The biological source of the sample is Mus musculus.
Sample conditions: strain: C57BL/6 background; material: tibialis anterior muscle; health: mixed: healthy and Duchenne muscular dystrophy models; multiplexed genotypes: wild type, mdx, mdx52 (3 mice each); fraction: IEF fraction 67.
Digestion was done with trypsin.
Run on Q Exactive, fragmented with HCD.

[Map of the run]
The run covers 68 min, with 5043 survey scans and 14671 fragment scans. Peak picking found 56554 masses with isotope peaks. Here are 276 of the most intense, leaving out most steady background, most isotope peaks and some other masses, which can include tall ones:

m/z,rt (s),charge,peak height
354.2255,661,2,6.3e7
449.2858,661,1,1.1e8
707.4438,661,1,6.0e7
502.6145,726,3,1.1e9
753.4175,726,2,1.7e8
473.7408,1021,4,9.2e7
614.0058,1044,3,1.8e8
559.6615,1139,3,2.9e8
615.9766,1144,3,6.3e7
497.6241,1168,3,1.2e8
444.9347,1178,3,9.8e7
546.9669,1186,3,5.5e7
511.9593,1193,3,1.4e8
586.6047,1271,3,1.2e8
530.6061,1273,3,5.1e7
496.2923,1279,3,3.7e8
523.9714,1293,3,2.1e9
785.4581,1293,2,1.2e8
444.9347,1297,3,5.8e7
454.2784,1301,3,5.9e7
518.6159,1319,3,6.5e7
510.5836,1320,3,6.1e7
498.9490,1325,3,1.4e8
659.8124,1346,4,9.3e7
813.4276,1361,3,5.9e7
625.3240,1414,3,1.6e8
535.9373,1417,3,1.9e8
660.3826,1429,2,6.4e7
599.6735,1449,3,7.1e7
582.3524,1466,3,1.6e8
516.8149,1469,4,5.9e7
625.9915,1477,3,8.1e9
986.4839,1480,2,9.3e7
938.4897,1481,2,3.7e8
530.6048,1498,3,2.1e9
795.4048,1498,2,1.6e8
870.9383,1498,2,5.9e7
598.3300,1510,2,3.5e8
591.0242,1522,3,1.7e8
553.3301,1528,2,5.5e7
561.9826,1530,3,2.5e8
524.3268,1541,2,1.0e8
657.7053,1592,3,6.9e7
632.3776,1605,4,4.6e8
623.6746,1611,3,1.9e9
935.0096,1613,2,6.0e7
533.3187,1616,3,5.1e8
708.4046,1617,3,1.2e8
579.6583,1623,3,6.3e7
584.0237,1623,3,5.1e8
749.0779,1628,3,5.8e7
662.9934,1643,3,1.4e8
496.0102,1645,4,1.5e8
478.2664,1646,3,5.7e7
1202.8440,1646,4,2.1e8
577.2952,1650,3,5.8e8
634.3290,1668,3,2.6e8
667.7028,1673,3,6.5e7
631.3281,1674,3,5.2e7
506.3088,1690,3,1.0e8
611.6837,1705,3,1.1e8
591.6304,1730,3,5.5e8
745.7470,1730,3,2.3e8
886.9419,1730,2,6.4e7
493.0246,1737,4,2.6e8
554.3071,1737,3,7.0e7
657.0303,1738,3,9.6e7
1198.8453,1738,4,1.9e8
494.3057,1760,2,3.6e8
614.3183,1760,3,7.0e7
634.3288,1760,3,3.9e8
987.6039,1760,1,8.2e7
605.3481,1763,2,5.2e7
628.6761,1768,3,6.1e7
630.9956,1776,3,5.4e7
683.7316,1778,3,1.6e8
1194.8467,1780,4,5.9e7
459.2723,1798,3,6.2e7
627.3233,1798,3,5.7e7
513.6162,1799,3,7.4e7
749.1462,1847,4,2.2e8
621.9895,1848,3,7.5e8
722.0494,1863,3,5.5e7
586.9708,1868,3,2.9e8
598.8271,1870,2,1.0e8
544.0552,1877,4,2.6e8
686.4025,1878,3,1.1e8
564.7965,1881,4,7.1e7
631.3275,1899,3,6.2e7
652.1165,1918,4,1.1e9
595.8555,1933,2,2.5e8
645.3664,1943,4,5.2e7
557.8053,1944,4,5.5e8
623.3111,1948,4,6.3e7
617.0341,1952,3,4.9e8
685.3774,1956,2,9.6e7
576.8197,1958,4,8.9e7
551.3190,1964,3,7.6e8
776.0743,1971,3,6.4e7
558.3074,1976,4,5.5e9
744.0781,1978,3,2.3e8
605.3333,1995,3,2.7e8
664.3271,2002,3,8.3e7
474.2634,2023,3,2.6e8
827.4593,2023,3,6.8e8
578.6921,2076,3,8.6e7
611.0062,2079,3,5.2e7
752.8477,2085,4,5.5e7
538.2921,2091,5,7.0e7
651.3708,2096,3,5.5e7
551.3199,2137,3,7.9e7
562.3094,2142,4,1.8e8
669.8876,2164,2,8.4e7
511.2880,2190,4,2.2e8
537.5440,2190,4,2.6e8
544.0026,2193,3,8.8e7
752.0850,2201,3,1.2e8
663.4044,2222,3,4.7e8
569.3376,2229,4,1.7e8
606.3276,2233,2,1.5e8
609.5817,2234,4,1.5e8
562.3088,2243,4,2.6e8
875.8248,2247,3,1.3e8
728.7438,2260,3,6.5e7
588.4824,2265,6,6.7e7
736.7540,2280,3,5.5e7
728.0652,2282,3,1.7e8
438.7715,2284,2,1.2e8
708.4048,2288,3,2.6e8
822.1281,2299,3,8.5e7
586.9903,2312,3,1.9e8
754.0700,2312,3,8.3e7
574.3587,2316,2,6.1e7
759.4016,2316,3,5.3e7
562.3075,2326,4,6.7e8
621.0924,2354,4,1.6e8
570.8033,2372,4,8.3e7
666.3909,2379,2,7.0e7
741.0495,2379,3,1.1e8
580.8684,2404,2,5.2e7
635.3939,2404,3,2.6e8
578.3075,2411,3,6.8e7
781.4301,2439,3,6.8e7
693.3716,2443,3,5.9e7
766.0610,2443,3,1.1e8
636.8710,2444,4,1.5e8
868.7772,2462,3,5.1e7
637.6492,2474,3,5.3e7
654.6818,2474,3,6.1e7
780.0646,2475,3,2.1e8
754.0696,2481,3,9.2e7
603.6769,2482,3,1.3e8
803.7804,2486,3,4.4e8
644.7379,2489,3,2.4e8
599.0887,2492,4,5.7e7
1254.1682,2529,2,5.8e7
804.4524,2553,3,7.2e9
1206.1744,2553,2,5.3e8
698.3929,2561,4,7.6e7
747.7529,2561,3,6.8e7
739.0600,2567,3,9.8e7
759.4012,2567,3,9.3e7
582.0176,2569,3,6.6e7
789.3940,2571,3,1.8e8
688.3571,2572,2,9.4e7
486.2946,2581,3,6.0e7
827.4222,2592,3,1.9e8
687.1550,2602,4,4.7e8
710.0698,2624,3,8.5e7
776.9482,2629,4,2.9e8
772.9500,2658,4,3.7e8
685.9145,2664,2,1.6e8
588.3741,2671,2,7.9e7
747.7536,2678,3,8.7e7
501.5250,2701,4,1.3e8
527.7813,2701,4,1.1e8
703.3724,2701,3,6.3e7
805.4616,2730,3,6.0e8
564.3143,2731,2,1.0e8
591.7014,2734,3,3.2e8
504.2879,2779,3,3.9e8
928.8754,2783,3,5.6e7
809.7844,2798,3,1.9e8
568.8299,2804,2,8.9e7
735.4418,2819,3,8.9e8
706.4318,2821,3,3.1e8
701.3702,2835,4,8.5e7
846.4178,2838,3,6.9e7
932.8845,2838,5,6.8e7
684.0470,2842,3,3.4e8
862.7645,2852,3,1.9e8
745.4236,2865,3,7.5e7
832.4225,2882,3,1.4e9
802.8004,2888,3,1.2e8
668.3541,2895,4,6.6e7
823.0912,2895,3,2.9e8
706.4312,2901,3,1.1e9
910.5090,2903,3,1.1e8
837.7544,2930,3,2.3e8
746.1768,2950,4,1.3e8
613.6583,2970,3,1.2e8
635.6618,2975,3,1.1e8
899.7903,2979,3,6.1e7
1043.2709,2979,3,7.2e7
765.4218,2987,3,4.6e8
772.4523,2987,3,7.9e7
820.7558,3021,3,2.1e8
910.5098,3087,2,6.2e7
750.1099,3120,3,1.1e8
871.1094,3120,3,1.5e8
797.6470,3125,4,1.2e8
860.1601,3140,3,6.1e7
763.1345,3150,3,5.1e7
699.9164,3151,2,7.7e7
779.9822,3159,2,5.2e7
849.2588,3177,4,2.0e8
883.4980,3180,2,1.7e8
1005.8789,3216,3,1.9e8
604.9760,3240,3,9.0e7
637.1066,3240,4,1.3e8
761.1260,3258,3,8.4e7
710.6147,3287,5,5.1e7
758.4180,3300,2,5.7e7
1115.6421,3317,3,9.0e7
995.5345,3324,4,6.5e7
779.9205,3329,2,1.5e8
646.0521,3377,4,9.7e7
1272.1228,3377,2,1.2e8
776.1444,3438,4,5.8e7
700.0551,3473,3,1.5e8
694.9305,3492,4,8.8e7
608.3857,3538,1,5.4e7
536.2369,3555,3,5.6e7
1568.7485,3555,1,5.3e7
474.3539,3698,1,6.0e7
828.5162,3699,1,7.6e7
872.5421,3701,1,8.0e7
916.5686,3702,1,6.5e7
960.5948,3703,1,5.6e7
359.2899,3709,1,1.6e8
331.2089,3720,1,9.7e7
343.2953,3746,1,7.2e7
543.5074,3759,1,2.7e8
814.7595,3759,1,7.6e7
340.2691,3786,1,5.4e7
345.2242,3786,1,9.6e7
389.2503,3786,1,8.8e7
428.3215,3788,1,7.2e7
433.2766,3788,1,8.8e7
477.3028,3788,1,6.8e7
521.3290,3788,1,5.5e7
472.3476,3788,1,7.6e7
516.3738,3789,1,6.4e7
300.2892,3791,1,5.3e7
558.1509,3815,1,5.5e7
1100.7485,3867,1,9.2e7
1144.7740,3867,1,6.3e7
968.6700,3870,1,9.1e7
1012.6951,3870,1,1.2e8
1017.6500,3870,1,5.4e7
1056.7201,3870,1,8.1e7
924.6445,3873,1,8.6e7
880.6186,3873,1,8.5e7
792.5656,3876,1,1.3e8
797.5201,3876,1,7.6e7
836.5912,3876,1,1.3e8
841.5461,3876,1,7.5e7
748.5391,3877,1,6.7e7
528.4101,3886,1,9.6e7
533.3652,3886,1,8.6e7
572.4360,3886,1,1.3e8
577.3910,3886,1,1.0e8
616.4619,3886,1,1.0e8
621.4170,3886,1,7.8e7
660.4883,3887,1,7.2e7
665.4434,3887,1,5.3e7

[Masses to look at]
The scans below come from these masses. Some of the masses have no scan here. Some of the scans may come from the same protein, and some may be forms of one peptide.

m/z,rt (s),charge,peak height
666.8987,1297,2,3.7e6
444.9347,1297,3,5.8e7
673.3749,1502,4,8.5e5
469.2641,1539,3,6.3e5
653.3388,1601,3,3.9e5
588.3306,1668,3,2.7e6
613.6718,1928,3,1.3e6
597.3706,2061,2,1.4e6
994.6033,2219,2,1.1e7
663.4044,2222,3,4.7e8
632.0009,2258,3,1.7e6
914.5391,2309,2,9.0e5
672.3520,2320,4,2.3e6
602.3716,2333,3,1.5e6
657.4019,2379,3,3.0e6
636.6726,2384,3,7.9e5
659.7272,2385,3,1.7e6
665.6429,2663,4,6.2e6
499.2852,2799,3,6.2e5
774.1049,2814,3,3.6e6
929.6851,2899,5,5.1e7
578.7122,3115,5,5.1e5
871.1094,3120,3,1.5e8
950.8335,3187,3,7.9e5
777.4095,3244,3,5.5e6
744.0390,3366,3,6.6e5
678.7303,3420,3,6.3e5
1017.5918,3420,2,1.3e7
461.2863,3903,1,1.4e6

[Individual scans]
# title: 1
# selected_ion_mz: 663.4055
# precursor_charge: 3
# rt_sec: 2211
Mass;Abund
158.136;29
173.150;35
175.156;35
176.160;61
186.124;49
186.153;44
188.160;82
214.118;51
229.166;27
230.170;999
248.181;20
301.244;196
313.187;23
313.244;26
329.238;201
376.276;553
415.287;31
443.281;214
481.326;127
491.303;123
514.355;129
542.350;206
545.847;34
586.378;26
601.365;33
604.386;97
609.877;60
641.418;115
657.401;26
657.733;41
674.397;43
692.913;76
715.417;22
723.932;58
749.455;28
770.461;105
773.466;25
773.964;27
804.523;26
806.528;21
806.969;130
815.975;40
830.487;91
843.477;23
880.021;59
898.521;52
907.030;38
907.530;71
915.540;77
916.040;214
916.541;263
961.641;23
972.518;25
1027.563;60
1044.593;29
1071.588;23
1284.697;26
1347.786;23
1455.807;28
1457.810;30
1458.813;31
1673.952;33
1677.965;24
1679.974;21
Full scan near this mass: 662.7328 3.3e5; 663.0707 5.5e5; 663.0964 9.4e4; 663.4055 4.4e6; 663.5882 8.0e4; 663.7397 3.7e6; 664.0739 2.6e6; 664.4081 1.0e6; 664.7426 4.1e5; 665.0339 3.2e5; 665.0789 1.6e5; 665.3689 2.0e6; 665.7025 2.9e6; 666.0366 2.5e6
Hits:
1. [TMT6plex]-VNVVEQEK[TMT6plex]IDK[TMT6plex], near certain
Matched peaks:
int(NV-CO) 186.124
int(NV) 214.118
cleaved tag 230.170
a_1 301.244
int(NVV) 313.187
b_1 329.238
y_1 376.276
a_2 415.287
b_2 443.281
y_4^2 481.326
y_2 491.303
a_3 514.355
b_3 542.350
y_5^2 545.847
y_3-H2O 586.378
y_6-NH3^2 601.365
y_3 604.386
y_6^2 609.877
b_4 641.418
prec-H2O^3 657.401
prec-NH3^3 657.733
y_7^2 674.397
b_8^2 692.913
y_8-NH3^2 715.417
y_8^2 723.932
b_9^2 749.455
b_5 770.461
y_9^2 773.466
y_9^2 13C 773.964
b_10^2 806.969
y_10^2 830.487
b_6 898.521
y_4 961.641
b_7 1027.563
y_7 1347.786

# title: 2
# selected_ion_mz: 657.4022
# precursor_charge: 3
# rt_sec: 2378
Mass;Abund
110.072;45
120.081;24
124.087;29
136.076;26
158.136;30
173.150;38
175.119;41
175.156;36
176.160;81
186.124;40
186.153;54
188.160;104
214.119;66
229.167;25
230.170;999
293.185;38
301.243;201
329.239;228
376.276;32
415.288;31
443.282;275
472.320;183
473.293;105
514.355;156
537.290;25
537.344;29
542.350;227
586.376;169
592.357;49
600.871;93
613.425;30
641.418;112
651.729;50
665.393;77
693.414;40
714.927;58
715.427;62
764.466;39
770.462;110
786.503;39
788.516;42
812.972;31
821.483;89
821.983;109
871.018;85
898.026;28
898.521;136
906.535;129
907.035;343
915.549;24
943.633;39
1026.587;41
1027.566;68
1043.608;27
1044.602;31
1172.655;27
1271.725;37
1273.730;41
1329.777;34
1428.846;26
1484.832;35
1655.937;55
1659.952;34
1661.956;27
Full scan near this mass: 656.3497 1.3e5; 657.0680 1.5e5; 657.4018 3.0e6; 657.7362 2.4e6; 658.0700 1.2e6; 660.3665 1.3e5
Against scan 1, this peptide measures about 18.01 Da lighter. Recurring here: scan 1's b_1, b_2, b_3, b_4, b_5, b_6, b_7 and y_1. Moved by the same mass, divided by the ion's charge: scan 1's y_2 to 473.293, y_3 to 586.376, y_4 to 943.633, y_4^2 to 472.320, y_6^2 to 600.871.
Hits:
1. [TMT6plex]-VNVVEQEK[TMT6plex]ID[Dehydrated]K[TMT6plex], very likely
Matched peaks:
int(NV-CO) 186.124
int(NV) 214.119
cleaved tag 230.170
a_1 301.243
b_1 329.239
y_1 376.276
a_2 415.288
b_2 443.282
y_4^2 472.320
y_2 473.293
a_3 514.355
b_3 542.350
y_3 586.376
y_6-NH3^2 592.357
y_6^2 600.871
a_4 613.425
b_4 641.418
prec-NH3^3 651.729
y_7^2 665.393
y_8^2 714.927
y_8^2 13C 715.427
y_9^2 764.466
b_5 770.462
y_10-NH3^2 812.972
y_10^2 821.483
y_10^2 13C 821.983
b_6 898.521
y_4 943.633
b_7 1027.566
y_7 1329.777
y_8 1428.846

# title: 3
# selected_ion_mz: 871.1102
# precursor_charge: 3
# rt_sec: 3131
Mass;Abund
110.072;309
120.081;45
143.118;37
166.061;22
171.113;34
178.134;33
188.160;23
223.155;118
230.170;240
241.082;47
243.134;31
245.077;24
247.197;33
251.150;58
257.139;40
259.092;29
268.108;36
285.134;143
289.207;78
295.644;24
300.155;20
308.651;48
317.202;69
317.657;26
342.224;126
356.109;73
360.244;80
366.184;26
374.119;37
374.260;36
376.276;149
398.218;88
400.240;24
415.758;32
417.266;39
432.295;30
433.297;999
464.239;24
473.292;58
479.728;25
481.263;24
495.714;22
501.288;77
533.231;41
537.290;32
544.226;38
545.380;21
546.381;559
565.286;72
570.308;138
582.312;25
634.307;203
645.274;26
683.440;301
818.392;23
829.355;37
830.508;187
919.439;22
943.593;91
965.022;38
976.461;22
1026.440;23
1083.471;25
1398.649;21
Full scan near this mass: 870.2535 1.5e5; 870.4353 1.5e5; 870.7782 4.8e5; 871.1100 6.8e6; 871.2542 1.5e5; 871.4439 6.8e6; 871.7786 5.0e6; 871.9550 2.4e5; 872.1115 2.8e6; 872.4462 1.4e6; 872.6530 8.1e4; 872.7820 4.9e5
Hits:
1. [TMT6plex]-SM[Oxidation]TC[Carbamidomethyl]P[Oxidation]STGLEEDVLFHIGK[TMT6plex], likely
Matched peaks:
immonium H 110.072
immonium F 120.081
int(GL-CO) 143.118
int(GL) 171.113
int(HI-CO) 223.155
cleaved tag 230.170
int(EE-H2O) 241.082
int(LE) 243.134
int(ED) 245.077
int(HI) 251.150
int(FH-CO) 257.139
int(EE) 259.092
int(FH) 285.134
a_1 289.207
int(GLE) 300.155
b_1 317.202
y_4^2 342.224
int(EED-H2O) 356.109
int(EED) 374.119
y_1 376.276
int(LFH) 398.218
b_2-CH4SO 400.240
y_5^2 415.758
y_2 433.297
b_2 464.239
b_3-CH4SO 501.288
a_3 537.290
y_3 546.381
b_3 565.286
y_4 683.440
y_5 830.508
y_6 943.593
b_7 1026.440
b_8 1083.471

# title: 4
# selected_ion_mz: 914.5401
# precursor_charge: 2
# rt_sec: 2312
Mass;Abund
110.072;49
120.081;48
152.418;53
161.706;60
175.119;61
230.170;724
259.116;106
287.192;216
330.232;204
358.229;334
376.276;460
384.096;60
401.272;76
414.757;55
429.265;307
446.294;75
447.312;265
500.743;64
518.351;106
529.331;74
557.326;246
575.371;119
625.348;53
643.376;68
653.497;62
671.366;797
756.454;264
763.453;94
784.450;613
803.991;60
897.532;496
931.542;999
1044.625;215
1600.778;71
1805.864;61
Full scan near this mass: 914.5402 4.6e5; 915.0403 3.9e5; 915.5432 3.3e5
Hits:
1. [TMT6plex]-GAAQNIIPASTGAAK[TMT6plex], near certain
Matched peaks:
cleaved tag 230.170
b_1 287.192
a_2 330.232
b_2 358.229
y_1 376.276
a_3 401.272
b_3 429.265
y_2 447.312
y_3 518.351
a_4 529.331
b_4 557.326
y_4 575.371
a_5 643.376
b_5 671.366
a_6 756.454
y_6 763.453
b_6 784.450
b_7 897.532
y_8 931.542
y_9 1044.625

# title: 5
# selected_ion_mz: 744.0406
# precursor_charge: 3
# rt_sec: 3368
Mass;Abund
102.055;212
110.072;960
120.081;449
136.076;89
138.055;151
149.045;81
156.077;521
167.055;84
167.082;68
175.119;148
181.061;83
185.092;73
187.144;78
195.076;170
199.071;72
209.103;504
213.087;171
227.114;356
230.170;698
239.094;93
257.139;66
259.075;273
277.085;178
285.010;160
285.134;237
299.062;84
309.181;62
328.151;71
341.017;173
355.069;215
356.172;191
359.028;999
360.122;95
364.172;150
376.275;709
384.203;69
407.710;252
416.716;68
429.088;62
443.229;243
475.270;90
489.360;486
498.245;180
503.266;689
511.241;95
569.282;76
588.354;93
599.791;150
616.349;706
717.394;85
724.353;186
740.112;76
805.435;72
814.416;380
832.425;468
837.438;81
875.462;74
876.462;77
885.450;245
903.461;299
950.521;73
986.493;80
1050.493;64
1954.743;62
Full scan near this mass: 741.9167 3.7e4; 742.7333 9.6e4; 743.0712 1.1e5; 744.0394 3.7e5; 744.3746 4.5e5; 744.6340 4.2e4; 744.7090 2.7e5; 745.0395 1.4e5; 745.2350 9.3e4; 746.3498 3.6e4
Hits:
1. [TMT6plex]-GSELESAM[Oxidation]ETLINVFHAH, near certain
Matched peaks:
immonium E 102.055
immonium H 110.072
immonium F 120.081
y_1 156.077
y_2-H2O 209.103
y_2 227.114
cleaved tag 230.170
int(FH-CO) 257.139
int(M[Oxidation]E-H2O) 259.075
int(M[Oxidation]E) 277.085
int(FH) 285.134
int(FHA) 356.172
y_3 364.172
int(VFH) 384.203
a_3 475.270
int(NVFH) 498.245
b_3 503.266
y_4 511.241
a_4 588.354
b_4 616.349
y_6 724.353
b_6-H2O 814.416
b_6 832.425
y_7 837.438
a_7 875.462
a_7 13C 876.462
b_7-H2O 885.450
b_7 903.461
y_8 950.521
b_8-CH4SO 986.493
b_8 1050.493

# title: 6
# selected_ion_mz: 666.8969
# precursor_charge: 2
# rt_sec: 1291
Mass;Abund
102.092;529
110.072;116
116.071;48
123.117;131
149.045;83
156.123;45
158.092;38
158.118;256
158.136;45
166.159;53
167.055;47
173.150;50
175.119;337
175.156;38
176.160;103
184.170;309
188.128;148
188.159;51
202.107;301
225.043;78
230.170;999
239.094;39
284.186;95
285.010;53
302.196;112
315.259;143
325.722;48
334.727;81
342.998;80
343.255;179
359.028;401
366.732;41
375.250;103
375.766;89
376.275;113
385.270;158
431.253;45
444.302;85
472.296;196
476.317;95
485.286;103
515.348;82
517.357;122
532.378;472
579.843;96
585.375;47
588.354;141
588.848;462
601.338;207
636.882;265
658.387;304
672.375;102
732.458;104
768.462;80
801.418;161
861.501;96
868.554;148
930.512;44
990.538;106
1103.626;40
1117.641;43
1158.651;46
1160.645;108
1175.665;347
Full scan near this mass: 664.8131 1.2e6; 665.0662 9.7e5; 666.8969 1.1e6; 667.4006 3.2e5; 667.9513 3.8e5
Hits:
1. [TMT6plex]-LEEAERK[TMT6plex], near certain
Matched peaks:
cleaved tag 230.170
a_1 315.259
b_1 343.255
y_4^2 366.732
y_1 376.275
y_5^2 431.253
a_2 444.302
b_2 472.296
y_2-NH3 515.348
y_2 532.378
b_3 601.338
prec-NH3^2 658.387
b_4 672.375
y_4 732.458
b_5 801.418
y_5 861.501
y_6 990.538

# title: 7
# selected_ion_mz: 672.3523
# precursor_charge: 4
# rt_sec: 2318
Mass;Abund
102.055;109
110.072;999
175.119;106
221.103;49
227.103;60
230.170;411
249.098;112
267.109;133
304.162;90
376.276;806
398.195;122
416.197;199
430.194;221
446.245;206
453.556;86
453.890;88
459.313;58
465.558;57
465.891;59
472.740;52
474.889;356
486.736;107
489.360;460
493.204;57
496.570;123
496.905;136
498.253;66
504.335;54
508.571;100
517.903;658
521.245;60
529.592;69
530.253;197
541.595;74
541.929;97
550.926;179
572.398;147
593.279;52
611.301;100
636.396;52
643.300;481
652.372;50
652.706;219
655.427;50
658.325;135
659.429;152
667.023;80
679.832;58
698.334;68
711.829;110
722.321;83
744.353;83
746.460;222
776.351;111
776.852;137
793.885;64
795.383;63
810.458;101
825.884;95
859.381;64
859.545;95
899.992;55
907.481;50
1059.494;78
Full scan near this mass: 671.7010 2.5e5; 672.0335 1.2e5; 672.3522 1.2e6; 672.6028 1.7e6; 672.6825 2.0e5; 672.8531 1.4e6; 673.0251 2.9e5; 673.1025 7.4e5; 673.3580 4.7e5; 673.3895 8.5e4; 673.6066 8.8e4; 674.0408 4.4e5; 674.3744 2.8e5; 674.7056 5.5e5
Hits:
1. [TMT6plex]-TDM[Oxidation]EHLSPEHEVILSSM[Oxidation]IK[TMT6plex], near certain
Matched peaks:
immonium E 102.055
immonium H 110.072
int(PE) 227.103
cleaved tag 230.170
int(EH-H2O) 249.098
int(EH) 267.109
y_1 376.276
b_5^2 430.194
b_2 446.245
b_10^3 474.889
b_6^2 486.736
y_2 489.360
int(PEHE) 493.204
b_11^3 517.903
b_7-H2O^2 521.245
b_7^2 530.253
b_12^3 550.926
y_3-CH4SO 572.398
b_3 593.279
y_3 636.396
b_9^2 643.300
b_4-CH4SO 658.325
y_4-CH4SO 659.429
b_10^2 711.829
b_4 722.321
y_5-CH4SO 746.460
b_11^2 776.351
b_11^2 13C 776.852
b_5-CH4SO 795.383
y_5 810.458
b_12^2 825.884
b_5 859.381
y_6-CH4SO 859.545
b_7 1059.494

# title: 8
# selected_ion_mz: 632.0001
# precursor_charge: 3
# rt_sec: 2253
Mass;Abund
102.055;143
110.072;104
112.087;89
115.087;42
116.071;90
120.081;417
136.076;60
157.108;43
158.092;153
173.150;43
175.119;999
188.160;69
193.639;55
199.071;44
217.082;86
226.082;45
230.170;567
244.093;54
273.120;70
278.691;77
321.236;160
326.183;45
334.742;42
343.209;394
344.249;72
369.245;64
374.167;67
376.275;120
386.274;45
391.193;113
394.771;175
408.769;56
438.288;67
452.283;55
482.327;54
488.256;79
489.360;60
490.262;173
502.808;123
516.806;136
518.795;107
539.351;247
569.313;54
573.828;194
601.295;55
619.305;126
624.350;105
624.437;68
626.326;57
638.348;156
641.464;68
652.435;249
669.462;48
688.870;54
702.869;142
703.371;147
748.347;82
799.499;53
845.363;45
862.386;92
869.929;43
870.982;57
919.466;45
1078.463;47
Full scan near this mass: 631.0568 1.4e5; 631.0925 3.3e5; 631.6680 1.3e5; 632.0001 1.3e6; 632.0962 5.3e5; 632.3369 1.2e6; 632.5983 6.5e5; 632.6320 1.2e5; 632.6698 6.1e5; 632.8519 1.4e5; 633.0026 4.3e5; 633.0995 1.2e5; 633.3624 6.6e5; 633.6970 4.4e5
Hits:
1. [TMT6plex]-RIGIFSENEEVTDR, near certain
Matched peaks:
immonium E 102.055
immonium R-NH3 112.087
immonium F 120.081
y_1-H2O 157.108
y_1-NH3 158.092
y_1 175.119
b_1^2 193.639
int(SE-H2O) 199.071
int(SE) 217.082
int(EN-H2O) 226.082
cleaved tag 230.170
int(EN) 244.093
y_2-NH3 273.120
b_3^2 278.691
y_3-NH3 374.167
b_1 386.274
y_3 391.193
b_5^2 408.769
b_6^2 452.283
b_2-NH3 482.327
y_4 490.262
b_7^2 516.806
b_3-NH3 539.351
b_8^2 573.828
y_5-H2O 601.295
y_5 619.305
prec-NH3^3 626.326
b_9^2 638.348
a_4 641.464
b_4-NH3 652.435
b_4 669.462
b_10^2 702.869
b_10^2 13C 703.371
y_6 748.347
b_5-NH3 799.499
y_7-NH3 845.363
y_7 862.386
y_9 1078.463

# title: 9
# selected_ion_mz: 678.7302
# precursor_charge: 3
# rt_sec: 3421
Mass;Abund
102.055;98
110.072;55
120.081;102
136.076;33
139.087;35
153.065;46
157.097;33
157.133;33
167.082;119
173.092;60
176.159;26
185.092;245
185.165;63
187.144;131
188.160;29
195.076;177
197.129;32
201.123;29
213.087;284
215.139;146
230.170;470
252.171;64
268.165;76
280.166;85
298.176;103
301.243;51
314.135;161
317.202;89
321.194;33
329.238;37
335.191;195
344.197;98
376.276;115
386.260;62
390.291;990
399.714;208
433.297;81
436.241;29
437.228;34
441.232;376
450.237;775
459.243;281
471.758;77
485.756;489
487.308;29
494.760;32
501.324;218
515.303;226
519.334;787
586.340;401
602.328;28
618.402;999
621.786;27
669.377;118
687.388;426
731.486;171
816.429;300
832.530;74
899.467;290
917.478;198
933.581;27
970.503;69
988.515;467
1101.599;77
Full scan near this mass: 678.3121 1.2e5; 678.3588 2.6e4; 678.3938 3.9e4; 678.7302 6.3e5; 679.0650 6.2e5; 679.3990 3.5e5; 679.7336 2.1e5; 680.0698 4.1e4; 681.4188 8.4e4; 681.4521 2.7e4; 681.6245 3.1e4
Hits:
1. [TMT6plex]-VGEATETALTTLVE[Methyl]K[TMT6plex], very likely
Matched peaks:
immonium E 102.055
int(AT) 173.092
int(LT-CO) 187.144
int(LT-H2O) 197.129
int(LT) 215.139
cleaved tag 230.170
a_1 301.243
b_1 329.238
y_1 376.276
b_2 386.260
a_3 487.308
y_2-H2O 501.324
b_3 515.303
y_2 519.334
b_4 586.340
y_3 618.402
b_5-H2O 669.377
b_5 687.388
y_4 731.486
b_6 816.429
y_5 832.530
b_7-H2O 899.467
b_7 917.478
y_6 933.581
b_8-H2O 970.503
b_8 988.515
b_9 1101.599

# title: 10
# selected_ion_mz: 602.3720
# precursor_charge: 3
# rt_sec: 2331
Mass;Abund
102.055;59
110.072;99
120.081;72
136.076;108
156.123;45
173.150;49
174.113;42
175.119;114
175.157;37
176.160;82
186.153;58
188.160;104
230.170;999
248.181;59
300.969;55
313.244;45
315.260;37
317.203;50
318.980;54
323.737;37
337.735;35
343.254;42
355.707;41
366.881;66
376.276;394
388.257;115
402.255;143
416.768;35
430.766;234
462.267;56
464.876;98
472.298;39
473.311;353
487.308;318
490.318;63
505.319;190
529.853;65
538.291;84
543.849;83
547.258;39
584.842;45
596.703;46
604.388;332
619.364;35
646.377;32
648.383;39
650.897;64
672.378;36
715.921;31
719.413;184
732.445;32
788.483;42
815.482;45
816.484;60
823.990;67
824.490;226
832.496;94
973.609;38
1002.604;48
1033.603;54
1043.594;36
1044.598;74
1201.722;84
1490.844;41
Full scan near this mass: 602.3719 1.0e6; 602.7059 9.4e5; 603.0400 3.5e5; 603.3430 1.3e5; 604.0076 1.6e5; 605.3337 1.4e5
Hits:
1. [TMT6plex]-SK[TMT6plex]EGLLDVEK[TMT6plex], near certain
Matched peaks:
immonium E 102.055
cleaved tag 230.170
b_1 317.203
b_2^2 337.735
y_1 376.276
b_3^2 402.255
b_4^2 430.766
b_5^2 487.308
y_2 505.319
b_6^2 543.849
y_3 604.388
b_8^2 650.897
y_4 719.413
y_5 832.496
b_5 973.609
y_7 1002.604
b_7 1201.722

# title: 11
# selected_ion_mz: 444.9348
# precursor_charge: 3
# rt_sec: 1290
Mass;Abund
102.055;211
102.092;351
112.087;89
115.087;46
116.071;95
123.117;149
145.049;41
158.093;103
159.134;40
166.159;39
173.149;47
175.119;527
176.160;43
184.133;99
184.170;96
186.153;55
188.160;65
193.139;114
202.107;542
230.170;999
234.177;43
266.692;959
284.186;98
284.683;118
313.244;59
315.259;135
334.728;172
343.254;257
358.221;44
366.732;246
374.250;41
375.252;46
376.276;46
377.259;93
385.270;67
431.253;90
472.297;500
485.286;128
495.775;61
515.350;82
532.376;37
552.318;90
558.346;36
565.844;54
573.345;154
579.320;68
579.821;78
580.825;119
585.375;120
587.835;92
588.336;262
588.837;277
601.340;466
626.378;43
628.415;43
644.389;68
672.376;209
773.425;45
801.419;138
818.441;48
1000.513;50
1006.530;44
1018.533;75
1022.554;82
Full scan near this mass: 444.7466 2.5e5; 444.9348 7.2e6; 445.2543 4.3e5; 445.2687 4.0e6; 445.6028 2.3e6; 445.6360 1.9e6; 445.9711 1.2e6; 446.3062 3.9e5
Same neutral mass as scan 6, at another charge and at about the same time. Recurring here: scan 6's b_2, b_3, b_4, b_5, y_1, y_2, y_4^2 and y_5^2.
Hits:
1. [TMT6plex]-LEEAERK[TMT6plex], near certain
Matched peaks:
immonium E 102.055
immonium R-NH3 112.087
cleaved tag 230.170
y_2^2 266.692
a_1 315.259
b_1 343.254
y_4-NH3^2 358.221
y_4^2 366.732
y_1 376.276
y_5^2 431.253
b_2 472.297
y_6^2 495.775
y_2-NH3 515.350
y_2 532.376
a_3 573.345
b_3 601.340
y_3-NH3 644.389
b_4 672.376
a_5 773.425
b_5 801.419

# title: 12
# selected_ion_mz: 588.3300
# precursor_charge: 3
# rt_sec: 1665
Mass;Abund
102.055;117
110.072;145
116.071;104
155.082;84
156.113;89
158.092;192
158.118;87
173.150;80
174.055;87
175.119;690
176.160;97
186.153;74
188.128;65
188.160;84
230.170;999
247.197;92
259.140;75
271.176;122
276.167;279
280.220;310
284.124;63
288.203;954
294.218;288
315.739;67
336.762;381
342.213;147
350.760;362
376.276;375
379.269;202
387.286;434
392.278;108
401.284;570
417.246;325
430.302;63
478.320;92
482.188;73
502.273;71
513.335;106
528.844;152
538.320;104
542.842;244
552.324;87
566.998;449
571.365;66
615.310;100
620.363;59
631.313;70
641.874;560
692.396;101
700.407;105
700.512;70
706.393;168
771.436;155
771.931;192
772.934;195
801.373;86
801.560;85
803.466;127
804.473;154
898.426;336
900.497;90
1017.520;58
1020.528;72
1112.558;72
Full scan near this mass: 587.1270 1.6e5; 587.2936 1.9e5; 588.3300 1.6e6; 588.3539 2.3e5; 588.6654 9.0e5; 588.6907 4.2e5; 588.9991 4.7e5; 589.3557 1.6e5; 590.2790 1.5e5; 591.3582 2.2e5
Hits:
1. [TMT6plex]-K[TMT6plex]LTPGEM[Oxidation]DEIR, near certain
Matched peaks:
immonium E 102.055
y_1-NH3 158.092
y_1 175.119
cleaved tag 230.170
y_2-NH3 271.176
int(PGE) 284.124
y_2 288.203
b_1^2 294.218
b_2^2 350.760
b_3-H2O^2 392.278
b_3^2 401.284
y_3 417.246
b_5^2 478.320
b_6^2 542.842
prec-CH4SO^3 566.998
y_5-CH4SO 615.310
b_2 700.512
y_7-CH4SO 801.373
b_3 801.560
y_8-CH4SO 898.426
y_10-CH4SO 1112.558

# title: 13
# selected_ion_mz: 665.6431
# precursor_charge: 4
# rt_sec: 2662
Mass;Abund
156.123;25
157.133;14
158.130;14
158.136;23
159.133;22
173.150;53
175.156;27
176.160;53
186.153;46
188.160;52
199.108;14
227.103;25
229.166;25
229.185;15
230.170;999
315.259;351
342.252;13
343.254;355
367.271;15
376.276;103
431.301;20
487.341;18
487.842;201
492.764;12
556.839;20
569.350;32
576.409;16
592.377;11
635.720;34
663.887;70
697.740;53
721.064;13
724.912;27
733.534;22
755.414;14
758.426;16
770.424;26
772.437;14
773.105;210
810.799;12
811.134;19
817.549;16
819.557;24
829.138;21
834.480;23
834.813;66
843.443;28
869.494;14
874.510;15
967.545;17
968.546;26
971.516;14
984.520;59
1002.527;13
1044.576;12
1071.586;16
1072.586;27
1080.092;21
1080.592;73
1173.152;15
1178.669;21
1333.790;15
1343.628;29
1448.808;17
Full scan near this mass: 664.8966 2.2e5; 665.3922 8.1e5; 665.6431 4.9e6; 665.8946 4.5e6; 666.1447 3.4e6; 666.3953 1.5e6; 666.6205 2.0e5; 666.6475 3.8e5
Hits:
1. [TMT6plex]-IPEGEK[TMT6plex]VDFD[Dehydrated]DIQK[TMT6plex]K[TMT6plex], toss-up
2. [TMT6plex]-IPEGEK[TMT6plex]VDFDD[Dehydrated]IQK[TMT6plex]K[TMT6plex], toss-up
Matched peaks for the leading candidate:
int(PE-CO) 199.108
int(PE) 227.103
cleaved tag 230.170
a_1 315.259
b_1 343.254
y_2^2 367.271
y_1 376.276
y_3^2 431.301
y_4^2 487.842
b_6^2 556.839
b_3 569.350
y_10^3 635.720
b_8^2 663.887
y_12^3 697.740
y_8^2 724.912
y_2 733.534
b_5 755.414
int(PEGEK[TMT6plex]) 770.424
y_14^3 773.105
b_11^2 843.443
int(PEGEK[TMT6plex]V) 869.494
y_7 1333.790
y_8 1448.808

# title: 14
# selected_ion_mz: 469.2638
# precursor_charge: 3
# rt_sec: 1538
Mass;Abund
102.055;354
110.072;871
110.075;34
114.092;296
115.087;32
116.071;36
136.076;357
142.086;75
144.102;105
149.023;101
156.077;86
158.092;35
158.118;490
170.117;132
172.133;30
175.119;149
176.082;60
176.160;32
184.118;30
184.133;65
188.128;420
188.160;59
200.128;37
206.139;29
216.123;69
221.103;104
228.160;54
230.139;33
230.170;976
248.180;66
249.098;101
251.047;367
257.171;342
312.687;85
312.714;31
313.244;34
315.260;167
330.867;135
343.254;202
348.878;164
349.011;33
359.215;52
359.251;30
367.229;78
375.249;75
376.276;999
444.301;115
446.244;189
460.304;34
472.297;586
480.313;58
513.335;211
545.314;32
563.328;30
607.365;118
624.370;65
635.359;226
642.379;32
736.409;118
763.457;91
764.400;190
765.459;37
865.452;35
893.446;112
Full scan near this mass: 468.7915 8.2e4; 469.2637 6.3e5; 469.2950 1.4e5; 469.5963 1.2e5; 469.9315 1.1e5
Hits:
1. [TMT6plex]-LEYEEHK[TMT6plex], near certain
Matched peaks:
immonium E 102.055
immonium H 110.072
immonium Y 136.076
cleaved tag 230.170
y_2^2 257.171
y_3-H2O^2 312.687
a_1 315.260
b_1 343.254
y_1-NH3 359.251
y_1 376.276
a_2 444.301
b_2 472.297
y_2 513.335
a_3 607.365
y_3-H2O 624.370
b_3 635.359
y_3 642.379
a_4 736.409
b_4 764.400
a_5 865.452
b_5 893.446

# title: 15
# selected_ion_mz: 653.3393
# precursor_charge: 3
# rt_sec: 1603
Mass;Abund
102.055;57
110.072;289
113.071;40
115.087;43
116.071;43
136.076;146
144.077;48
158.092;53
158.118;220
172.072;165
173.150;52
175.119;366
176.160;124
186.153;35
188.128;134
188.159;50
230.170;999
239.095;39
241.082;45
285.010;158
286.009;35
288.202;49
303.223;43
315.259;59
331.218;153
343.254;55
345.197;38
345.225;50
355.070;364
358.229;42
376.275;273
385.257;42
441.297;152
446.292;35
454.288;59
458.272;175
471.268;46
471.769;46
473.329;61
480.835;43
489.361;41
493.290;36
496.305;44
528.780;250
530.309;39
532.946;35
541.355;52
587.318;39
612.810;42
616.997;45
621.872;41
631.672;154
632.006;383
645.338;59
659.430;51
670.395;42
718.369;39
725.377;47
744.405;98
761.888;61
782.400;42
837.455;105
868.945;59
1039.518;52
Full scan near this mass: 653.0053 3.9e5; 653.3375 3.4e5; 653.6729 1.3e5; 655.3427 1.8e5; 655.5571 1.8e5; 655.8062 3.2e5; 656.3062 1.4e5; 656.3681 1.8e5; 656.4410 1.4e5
Hits:
1. [TMT6plex]-TPLERDDLHESM[Oxidation]LR selected as M+1, near certain
Matched peaks:
immonium E 102.055
immonium H 110.072
y_1-NH3 158.092
y_1 175.119
cleaved tag 230.170
y_2 288.202
a_1 303.223
b_1 331.218
y_4-CH4SO 458.272
b_6^2 471.268
b_6^2 13C 471.769
b_7^2 528.780
b_3 541.355
y_5-CH4SO 587.318
prec-CH4SO^3 631.672
prec-CH4SO^3 13C 632.006
b_9-NH3^2 645.338
b_4 670.395
b_10^2 718.369
b_11^2 761.888
y_7-CH4SO 837.455
b_7-NH3 1039.518

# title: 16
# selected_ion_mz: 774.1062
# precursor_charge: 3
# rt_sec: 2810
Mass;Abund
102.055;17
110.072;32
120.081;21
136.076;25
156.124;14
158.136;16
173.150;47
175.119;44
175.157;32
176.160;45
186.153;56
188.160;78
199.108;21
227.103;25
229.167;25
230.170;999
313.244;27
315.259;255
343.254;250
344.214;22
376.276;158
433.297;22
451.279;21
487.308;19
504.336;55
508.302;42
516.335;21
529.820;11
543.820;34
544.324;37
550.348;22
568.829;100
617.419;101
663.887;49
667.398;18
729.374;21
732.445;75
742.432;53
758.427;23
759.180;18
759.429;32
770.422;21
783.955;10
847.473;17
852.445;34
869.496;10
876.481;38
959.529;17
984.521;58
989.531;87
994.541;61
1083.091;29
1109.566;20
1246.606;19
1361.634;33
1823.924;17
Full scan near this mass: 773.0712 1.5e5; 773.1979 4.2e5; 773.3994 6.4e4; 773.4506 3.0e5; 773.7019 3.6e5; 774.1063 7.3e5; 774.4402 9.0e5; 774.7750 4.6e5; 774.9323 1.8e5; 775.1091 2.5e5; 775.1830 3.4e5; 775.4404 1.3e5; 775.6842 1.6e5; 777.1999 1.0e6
Hits:
1. [TMT6plex]-IPEGEK[TMT6plex]VDFDDIQK[TMT6plex], near certain
Matched peaks:
immonium E 102.055
immonium F 120.081
cleaved tag 230.170
a_1 315.259
b_1 343.254
y_1 376.276
y_2-NH3 487.308
y_2 504.336
y_3 617.419
b_8^2 663.887
y_4 732.445
int(PEGEK[TMT6plex]) 770.422
y_5 847.473
b_11^2 852.445
int(PEGEK[TMT6plex]V) 869.496
y_11^2 876.481
y_13^2 989.531
y_6 994.541
y_7 1109.566

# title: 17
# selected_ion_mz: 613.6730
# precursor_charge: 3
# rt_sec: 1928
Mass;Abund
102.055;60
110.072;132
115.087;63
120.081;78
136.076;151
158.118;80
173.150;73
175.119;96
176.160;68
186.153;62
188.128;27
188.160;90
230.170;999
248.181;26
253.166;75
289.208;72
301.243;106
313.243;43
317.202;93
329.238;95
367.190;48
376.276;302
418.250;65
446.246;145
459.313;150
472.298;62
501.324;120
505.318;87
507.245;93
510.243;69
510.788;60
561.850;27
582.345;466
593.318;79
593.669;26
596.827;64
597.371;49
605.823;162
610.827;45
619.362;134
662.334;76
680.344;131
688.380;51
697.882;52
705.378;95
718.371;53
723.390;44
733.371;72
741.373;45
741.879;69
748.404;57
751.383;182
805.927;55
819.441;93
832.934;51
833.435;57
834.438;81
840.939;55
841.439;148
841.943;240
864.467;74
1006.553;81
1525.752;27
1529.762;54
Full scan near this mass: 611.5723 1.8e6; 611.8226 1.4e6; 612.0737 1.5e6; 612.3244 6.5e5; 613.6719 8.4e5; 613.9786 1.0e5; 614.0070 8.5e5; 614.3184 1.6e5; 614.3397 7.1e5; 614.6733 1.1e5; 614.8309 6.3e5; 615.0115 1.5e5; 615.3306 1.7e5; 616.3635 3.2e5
Hits:
1. [TMT6plex]-SEFSALRAENEK[TMT6plex], near certain
Matched peaks:
immonium E 102.055
immonium F 120.081
cleaved tag 230.170
y_2^2 253.166
a_1 289.208
b_1 317.202
y_1 376.276
a_2 418.250
b_2 446.246
y_2 505.318
b_7^2 510.788
b_3 593.318
b_9^2 610.827
y_3 619.362
b_4-H2O 662.334
b_4 680.344
y_10-H2O^2 688.380
a_5 723.390
b_5-H2O 733.371
y_4 748.404
b_5 751.383
y_5 819.441
b_6 864.467

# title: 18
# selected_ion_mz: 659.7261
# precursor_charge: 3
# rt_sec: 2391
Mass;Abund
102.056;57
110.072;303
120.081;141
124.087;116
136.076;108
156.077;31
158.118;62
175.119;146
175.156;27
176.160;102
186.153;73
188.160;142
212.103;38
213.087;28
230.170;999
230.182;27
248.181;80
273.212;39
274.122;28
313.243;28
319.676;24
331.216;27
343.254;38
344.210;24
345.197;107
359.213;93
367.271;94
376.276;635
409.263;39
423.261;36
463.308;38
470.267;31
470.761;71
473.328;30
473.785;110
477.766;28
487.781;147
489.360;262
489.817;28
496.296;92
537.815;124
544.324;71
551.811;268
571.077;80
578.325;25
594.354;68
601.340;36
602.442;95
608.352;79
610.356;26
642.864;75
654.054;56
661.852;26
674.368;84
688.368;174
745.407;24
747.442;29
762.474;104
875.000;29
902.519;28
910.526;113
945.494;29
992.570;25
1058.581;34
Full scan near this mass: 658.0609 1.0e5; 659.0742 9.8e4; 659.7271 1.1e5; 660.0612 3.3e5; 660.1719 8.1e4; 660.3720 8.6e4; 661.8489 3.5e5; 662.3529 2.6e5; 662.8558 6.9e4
Hits:
1. [TMT6plex]-EK[TMT6plex]EEQIC[Carbamidomethyl]LLK[TMT6plex], near certain
Matched peaks:
immonium E 102.056
cleaved tag 230.170
a_1 331.216
b_1 359.213
y_1 376.276
b_3^2 423.261
b_4^2 487.781
y_2 489.360
b_5^2 551.811
y_3 602.442
b_6^2 608.352
prec-NH3^3 654.054
b_7^2 688.368
y_4 762.474

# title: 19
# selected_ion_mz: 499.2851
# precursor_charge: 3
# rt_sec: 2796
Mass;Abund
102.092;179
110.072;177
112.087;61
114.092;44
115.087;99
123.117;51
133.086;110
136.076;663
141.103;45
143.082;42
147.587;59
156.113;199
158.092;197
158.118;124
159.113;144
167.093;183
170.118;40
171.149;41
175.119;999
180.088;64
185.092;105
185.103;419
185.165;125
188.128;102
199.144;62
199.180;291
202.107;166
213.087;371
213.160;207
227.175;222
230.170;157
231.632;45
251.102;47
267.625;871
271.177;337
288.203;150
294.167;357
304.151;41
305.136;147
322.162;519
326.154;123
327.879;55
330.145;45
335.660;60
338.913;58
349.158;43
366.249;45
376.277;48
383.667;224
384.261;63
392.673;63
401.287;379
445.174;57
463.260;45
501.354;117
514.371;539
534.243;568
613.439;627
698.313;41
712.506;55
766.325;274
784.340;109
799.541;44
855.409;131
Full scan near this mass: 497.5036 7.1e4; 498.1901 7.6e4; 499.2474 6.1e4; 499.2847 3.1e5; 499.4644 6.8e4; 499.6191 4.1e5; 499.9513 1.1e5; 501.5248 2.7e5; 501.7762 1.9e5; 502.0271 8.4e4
Hits: no peptide assigned

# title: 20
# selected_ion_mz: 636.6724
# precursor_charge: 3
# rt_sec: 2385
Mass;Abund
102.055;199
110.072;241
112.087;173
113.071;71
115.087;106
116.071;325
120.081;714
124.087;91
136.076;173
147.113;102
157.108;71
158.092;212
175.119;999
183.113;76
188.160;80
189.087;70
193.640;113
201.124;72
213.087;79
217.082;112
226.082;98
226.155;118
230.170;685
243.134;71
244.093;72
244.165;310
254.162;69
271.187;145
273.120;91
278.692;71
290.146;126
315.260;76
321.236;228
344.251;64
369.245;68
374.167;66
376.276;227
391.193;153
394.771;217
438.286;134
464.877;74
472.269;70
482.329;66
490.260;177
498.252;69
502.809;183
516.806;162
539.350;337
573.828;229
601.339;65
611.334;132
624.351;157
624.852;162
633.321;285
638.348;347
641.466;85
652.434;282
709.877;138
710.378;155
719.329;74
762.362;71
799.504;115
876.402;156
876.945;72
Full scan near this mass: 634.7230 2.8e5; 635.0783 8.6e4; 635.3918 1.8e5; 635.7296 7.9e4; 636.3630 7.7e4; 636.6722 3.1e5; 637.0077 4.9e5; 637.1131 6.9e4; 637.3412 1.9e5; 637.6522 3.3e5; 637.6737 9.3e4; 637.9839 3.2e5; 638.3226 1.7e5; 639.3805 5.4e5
Relative to scan 8, this peptide measures about 14.02 Da heavier. The peaks in common include scan 8's b_1^2, b_3^2, b_7^2, b_8^2, b_9^2, y_1, y_3 and y_4. Shifted by that mass, divided by the ion's charge: scan 8's b_10^2 to 709.877, y_5 to 633.321, y_6 to 762.362, y_7 to 876.402.
Hits:
1. [TMT6plex]-RIGIFSENEE[Methyl]VTDR, very likely
Matched peaks:
immonium E 102.055
immonium R-NH3 112.087
immonium F 120.081
y_1-H2O 157.108
y_1-NH3 158.092
y_1 175.119
int(VT-H2O) 183.113
int(SE-CO) 189.087
b_1^2 193.640
int(VT) 201.124
int(SE) 217.082
int(EN-H2O) 226.082
cleaved tag 230.170
int(E[Methyl]V) 243.134
int(EN) 244.093
y_2-NH3 273.120
b_3^2 278.692
y_2 290.146
y_3-NH3 374.167
y_3 391.193
b_2-NH3 482.329
y_4 490.260
b_7^2 516.806
b_3-NH3 539.350
b_8^2 573.828
y_5 633.321
b_9^2 638.348
b_4-NH3 652.434
b_10^2 709.877
b_10^2 13C 710.378
y_6 762.362
b_5-NH3 799.504
y_7 876.402

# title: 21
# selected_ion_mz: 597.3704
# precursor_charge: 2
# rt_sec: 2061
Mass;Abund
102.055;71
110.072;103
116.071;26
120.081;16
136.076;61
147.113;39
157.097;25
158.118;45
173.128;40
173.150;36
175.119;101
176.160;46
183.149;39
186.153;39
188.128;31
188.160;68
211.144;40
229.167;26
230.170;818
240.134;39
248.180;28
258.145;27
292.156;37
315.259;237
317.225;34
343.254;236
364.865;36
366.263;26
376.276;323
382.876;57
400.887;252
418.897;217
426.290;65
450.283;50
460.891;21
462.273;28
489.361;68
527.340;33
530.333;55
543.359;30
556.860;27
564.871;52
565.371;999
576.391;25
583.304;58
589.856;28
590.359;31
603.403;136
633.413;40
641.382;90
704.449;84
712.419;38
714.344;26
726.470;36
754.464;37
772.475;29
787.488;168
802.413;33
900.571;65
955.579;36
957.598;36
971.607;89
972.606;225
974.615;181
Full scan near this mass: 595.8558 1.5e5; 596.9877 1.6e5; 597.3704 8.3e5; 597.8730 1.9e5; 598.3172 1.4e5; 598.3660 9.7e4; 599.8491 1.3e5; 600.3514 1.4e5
Hits:
1. [TMT6plex]-IM[Oxidation]ASGIK[TMT6plex], likely
Matched peaks:
cleaved tag 230.170
a_1 315.259
b_1 343.254
y_1 376.276
b_2-CH4SO 426.290
y_2 489.361
prec-CH4SO^2 565.371
y_4 633.413
b_5-CH4SO 641.382
y_5 704.449
b_6-CH4SO 754.464
y_6-CH4SO 787.488

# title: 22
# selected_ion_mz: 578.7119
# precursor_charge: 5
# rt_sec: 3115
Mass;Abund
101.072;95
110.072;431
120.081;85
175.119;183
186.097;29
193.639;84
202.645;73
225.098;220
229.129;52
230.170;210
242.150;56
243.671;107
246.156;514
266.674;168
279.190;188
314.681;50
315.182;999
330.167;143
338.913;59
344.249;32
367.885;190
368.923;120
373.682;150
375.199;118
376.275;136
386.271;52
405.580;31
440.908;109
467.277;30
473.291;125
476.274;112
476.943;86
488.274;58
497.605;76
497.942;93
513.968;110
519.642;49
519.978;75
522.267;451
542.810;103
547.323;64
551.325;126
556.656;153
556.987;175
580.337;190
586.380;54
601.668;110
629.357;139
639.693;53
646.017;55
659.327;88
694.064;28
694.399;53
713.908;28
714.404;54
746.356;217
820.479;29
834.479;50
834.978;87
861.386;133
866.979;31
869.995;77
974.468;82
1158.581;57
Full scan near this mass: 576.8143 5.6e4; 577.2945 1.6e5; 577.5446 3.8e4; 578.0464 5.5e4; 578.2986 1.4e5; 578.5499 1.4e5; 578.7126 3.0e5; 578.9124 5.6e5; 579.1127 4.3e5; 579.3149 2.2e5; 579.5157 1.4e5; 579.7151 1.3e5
Hits:
1. [TMT6plex]-RQN[Deamidated]K[TMT6plex]DLM[Oxidation]ELQALIDSHFEAR, very likely
Matched peaks:
immonium Q 101.072
immonium H 110.072
immonium F 120.081
y_1 175.119
b_1^2 193.639
int(SH) 225.098
y_2-NH3 229.129
cleaved tag 230.170
int(LQ) 242.150
y_2 246.156
b_3^2 315.182
y_5^2 330.167
b_5^3 367.885
y_6^2 373.682
y_3 375.199
b_1 386.271
b_6^3 405.580
int(N[Deamidated]K[TMT6plex]) 473.291
b_8^3 497.605
b_8^3 13C 497.942
y_4 522.267
b_5-NH3^2 542.810
b_5^2 551.325
int(K[TMT6plex]DL) 586.380
b_11^3 601.668
b_3 629.357
y_5 659.327
y_6 746.356
y_7 861.386
y_8 974.468
y_10 1158.581

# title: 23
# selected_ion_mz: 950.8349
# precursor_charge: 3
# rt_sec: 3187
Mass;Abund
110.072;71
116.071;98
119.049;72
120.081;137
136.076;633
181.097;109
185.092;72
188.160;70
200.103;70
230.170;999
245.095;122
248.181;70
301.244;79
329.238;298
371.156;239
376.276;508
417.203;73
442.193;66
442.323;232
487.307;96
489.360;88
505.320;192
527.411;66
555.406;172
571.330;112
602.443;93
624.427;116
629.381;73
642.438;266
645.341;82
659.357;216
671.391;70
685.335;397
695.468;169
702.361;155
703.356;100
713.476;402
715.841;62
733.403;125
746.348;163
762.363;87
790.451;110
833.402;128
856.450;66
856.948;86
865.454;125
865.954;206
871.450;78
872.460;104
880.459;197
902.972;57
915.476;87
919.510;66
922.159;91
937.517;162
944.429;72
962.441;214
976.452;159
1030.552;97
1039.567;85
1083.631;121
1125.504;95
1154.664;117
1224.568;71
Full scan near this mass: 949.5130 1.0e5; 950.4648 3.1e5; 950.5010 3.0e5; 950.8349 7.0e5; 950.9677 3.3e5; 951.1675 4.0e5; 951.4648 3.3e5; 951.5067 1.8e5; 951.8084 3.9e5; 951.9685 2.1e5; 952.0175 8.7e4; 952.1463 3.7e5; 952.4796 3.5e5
Hits:
1. [TMT6plex]-VIISAPSADAPMFVM[Oxidation]GVNHEK[TMT6plex]Y, toss-up
2. [TMT6plex]-VIISAPSADAPM[Oxidation]FVMGVNHEK[TMT6plex]Y, long shot
Matched peaks for the leading candidate:
immonium H 110.072
immonium F 120.081
immonium Y 136.076
cleaved tag 230.170
a_1 301.244
b_1 329.238
int(PSAD) 371.156
int(PSADA) 442.193
b_2 442.323
a_3 527.411
b_3 555.406
b_4-H2O 624.427
b_4 642.438
b_5-H2O 695.468
b_5 713.476
b_9 1083.631
b_10 1154.664

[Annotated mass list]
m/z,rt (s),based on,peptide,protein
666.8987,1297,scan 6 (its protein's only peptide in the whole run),[TMT6plex]-LEEAERK[TMT6plex],Mxi1 (rests on one peptide)
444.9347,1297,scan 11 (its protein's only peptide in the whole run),[TMT6plex]-LEEAERK[TMT6plex],Mxi1 (rests on one peptide)
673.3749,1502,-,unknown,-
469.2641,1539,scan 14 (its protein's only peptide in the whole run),[TMT6plex]-LEYEEHK[TMT6plex],Gkap1 (rests on one peptide)
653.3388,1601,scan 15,[TMT6plex]-TPLERDDLHESM[Oxidation]LR selected as M+1,Dst
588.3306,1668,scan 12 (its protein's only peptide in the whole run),[TMT6plex]-K[TMT6plex]LTPGEM[Oxidation]DEIR,Slc9a2 (rests on one peptide)
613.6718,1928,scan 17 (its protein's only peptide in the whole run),[TMT6plex]-SEFSALRAENEK[TMT6plex],Mcur1 (rests on one peptide)
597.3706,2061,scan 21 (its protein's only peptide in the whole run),[TMT6plex]-IM[Oxidation]ASGIK[TMT6plex] (uncertain),"Prdm2, if the peptide is right (rests on one peptide)"
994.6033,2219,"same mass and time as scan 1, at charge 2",[TMT6plex]-VNVVEQEK[TMT6plex]IDK[TMT6plex],Eno1
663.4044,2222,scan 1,[TMT6plex]-VNVVEQEK[TMT6plex]IDK[TMT6plex],Eno1
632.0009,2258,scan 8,[TMT6plex]-RIGIFSENEEVTDR,Atp2a1
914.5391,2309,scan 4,[TMT6plex]-GAAQNIIPASTGAAK[TMT6plex],Gapdh
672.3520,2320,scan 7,[TMT6plex]-TDM[Oxidation]EHLSPEHEVILSSM[Oxidation]IK[TMT6plex],Relch
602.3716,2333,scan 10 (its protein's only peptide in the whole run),[TMT6plex]-SK[TMT6plex]EGLLDVEK[TMT6plex],Gucy1b1 (rests on one peptide)
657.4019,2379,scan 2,[TMT6plex]-VNVVEQEK[TMT6plex]ID[Dehydrated]K[TMT6plex],Eno1
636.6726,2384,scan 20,[TMT6plex]-RIGIFSENEE[Methyl]VTDR,Atp2a1
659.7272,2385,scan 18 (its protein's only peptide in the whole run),[TMT6plex]-EK[TMT6plex]EEQIC[Carbamidomethyl]LLK[TMT6plex],Golga4 (rests on one peptide)
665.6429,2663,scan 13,[TMT6plex]-IPEGEK[TMT6plex]VDFD[Dehydrated]DIQK[TMT6plex]K[TMT6plex] (site uncertain),Tnnt3
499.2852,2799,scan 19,unknown,-
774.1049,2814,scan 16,[TMT6plex]-IPEGEK[TMT6plex]VDFDDIQK[TMT6plex],Tnnt3
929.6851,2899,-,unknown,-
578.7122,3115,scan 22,[TMT6plex]-RQN[Deamidated]K[TMT6plex]DLM[Oxidation]ELQALIDSHFEAR,Tnnt3
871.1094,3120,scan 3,[TMT6plex]-SM[Oxidation]TC[Carbamidomethyl]P[Oxidation]STGLEEDVLFHIGK[TMT6plex] (uncertain),"Ogdh, if the peptide is right"
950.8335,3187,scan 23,[TMT6plex]-VIISAPSADAPMFVM[Oxidation]GVNHEK[TMT6plex]Y (only a guess),"Gapdh, if the peptide is right"
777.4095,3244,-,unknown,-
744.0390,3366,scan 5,[TMT6plex]-GSELESAM[Oxidation]ETLINVFHAH,S100a1
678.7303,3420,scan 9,[TMT6plex]-VGEATETALTTLVE[Methyl]K[TMT6plex],Atp2a1
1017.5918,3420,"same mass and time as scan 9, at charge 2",[TMT6plex]-VGEATETALTTLVE[Methyl]K[TMT6plex],Atp2a1
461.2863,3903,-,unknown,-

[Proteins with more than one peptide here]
- Scans 8, 9 and 20: 2 peptides of Sarcoplasmic/endoplasmic reticulum calcium ATPase 1 (Atp2a1, Q8R429). These scans cover residues 437-451 and 638-651 of its 994 residues.
- Scans 13, 16 and 22: 3 peptides of Troponin T, fast skeletal muscle (Tnnt3, Q9QZ47). These scans cover residues 62-96 of its 272 residues.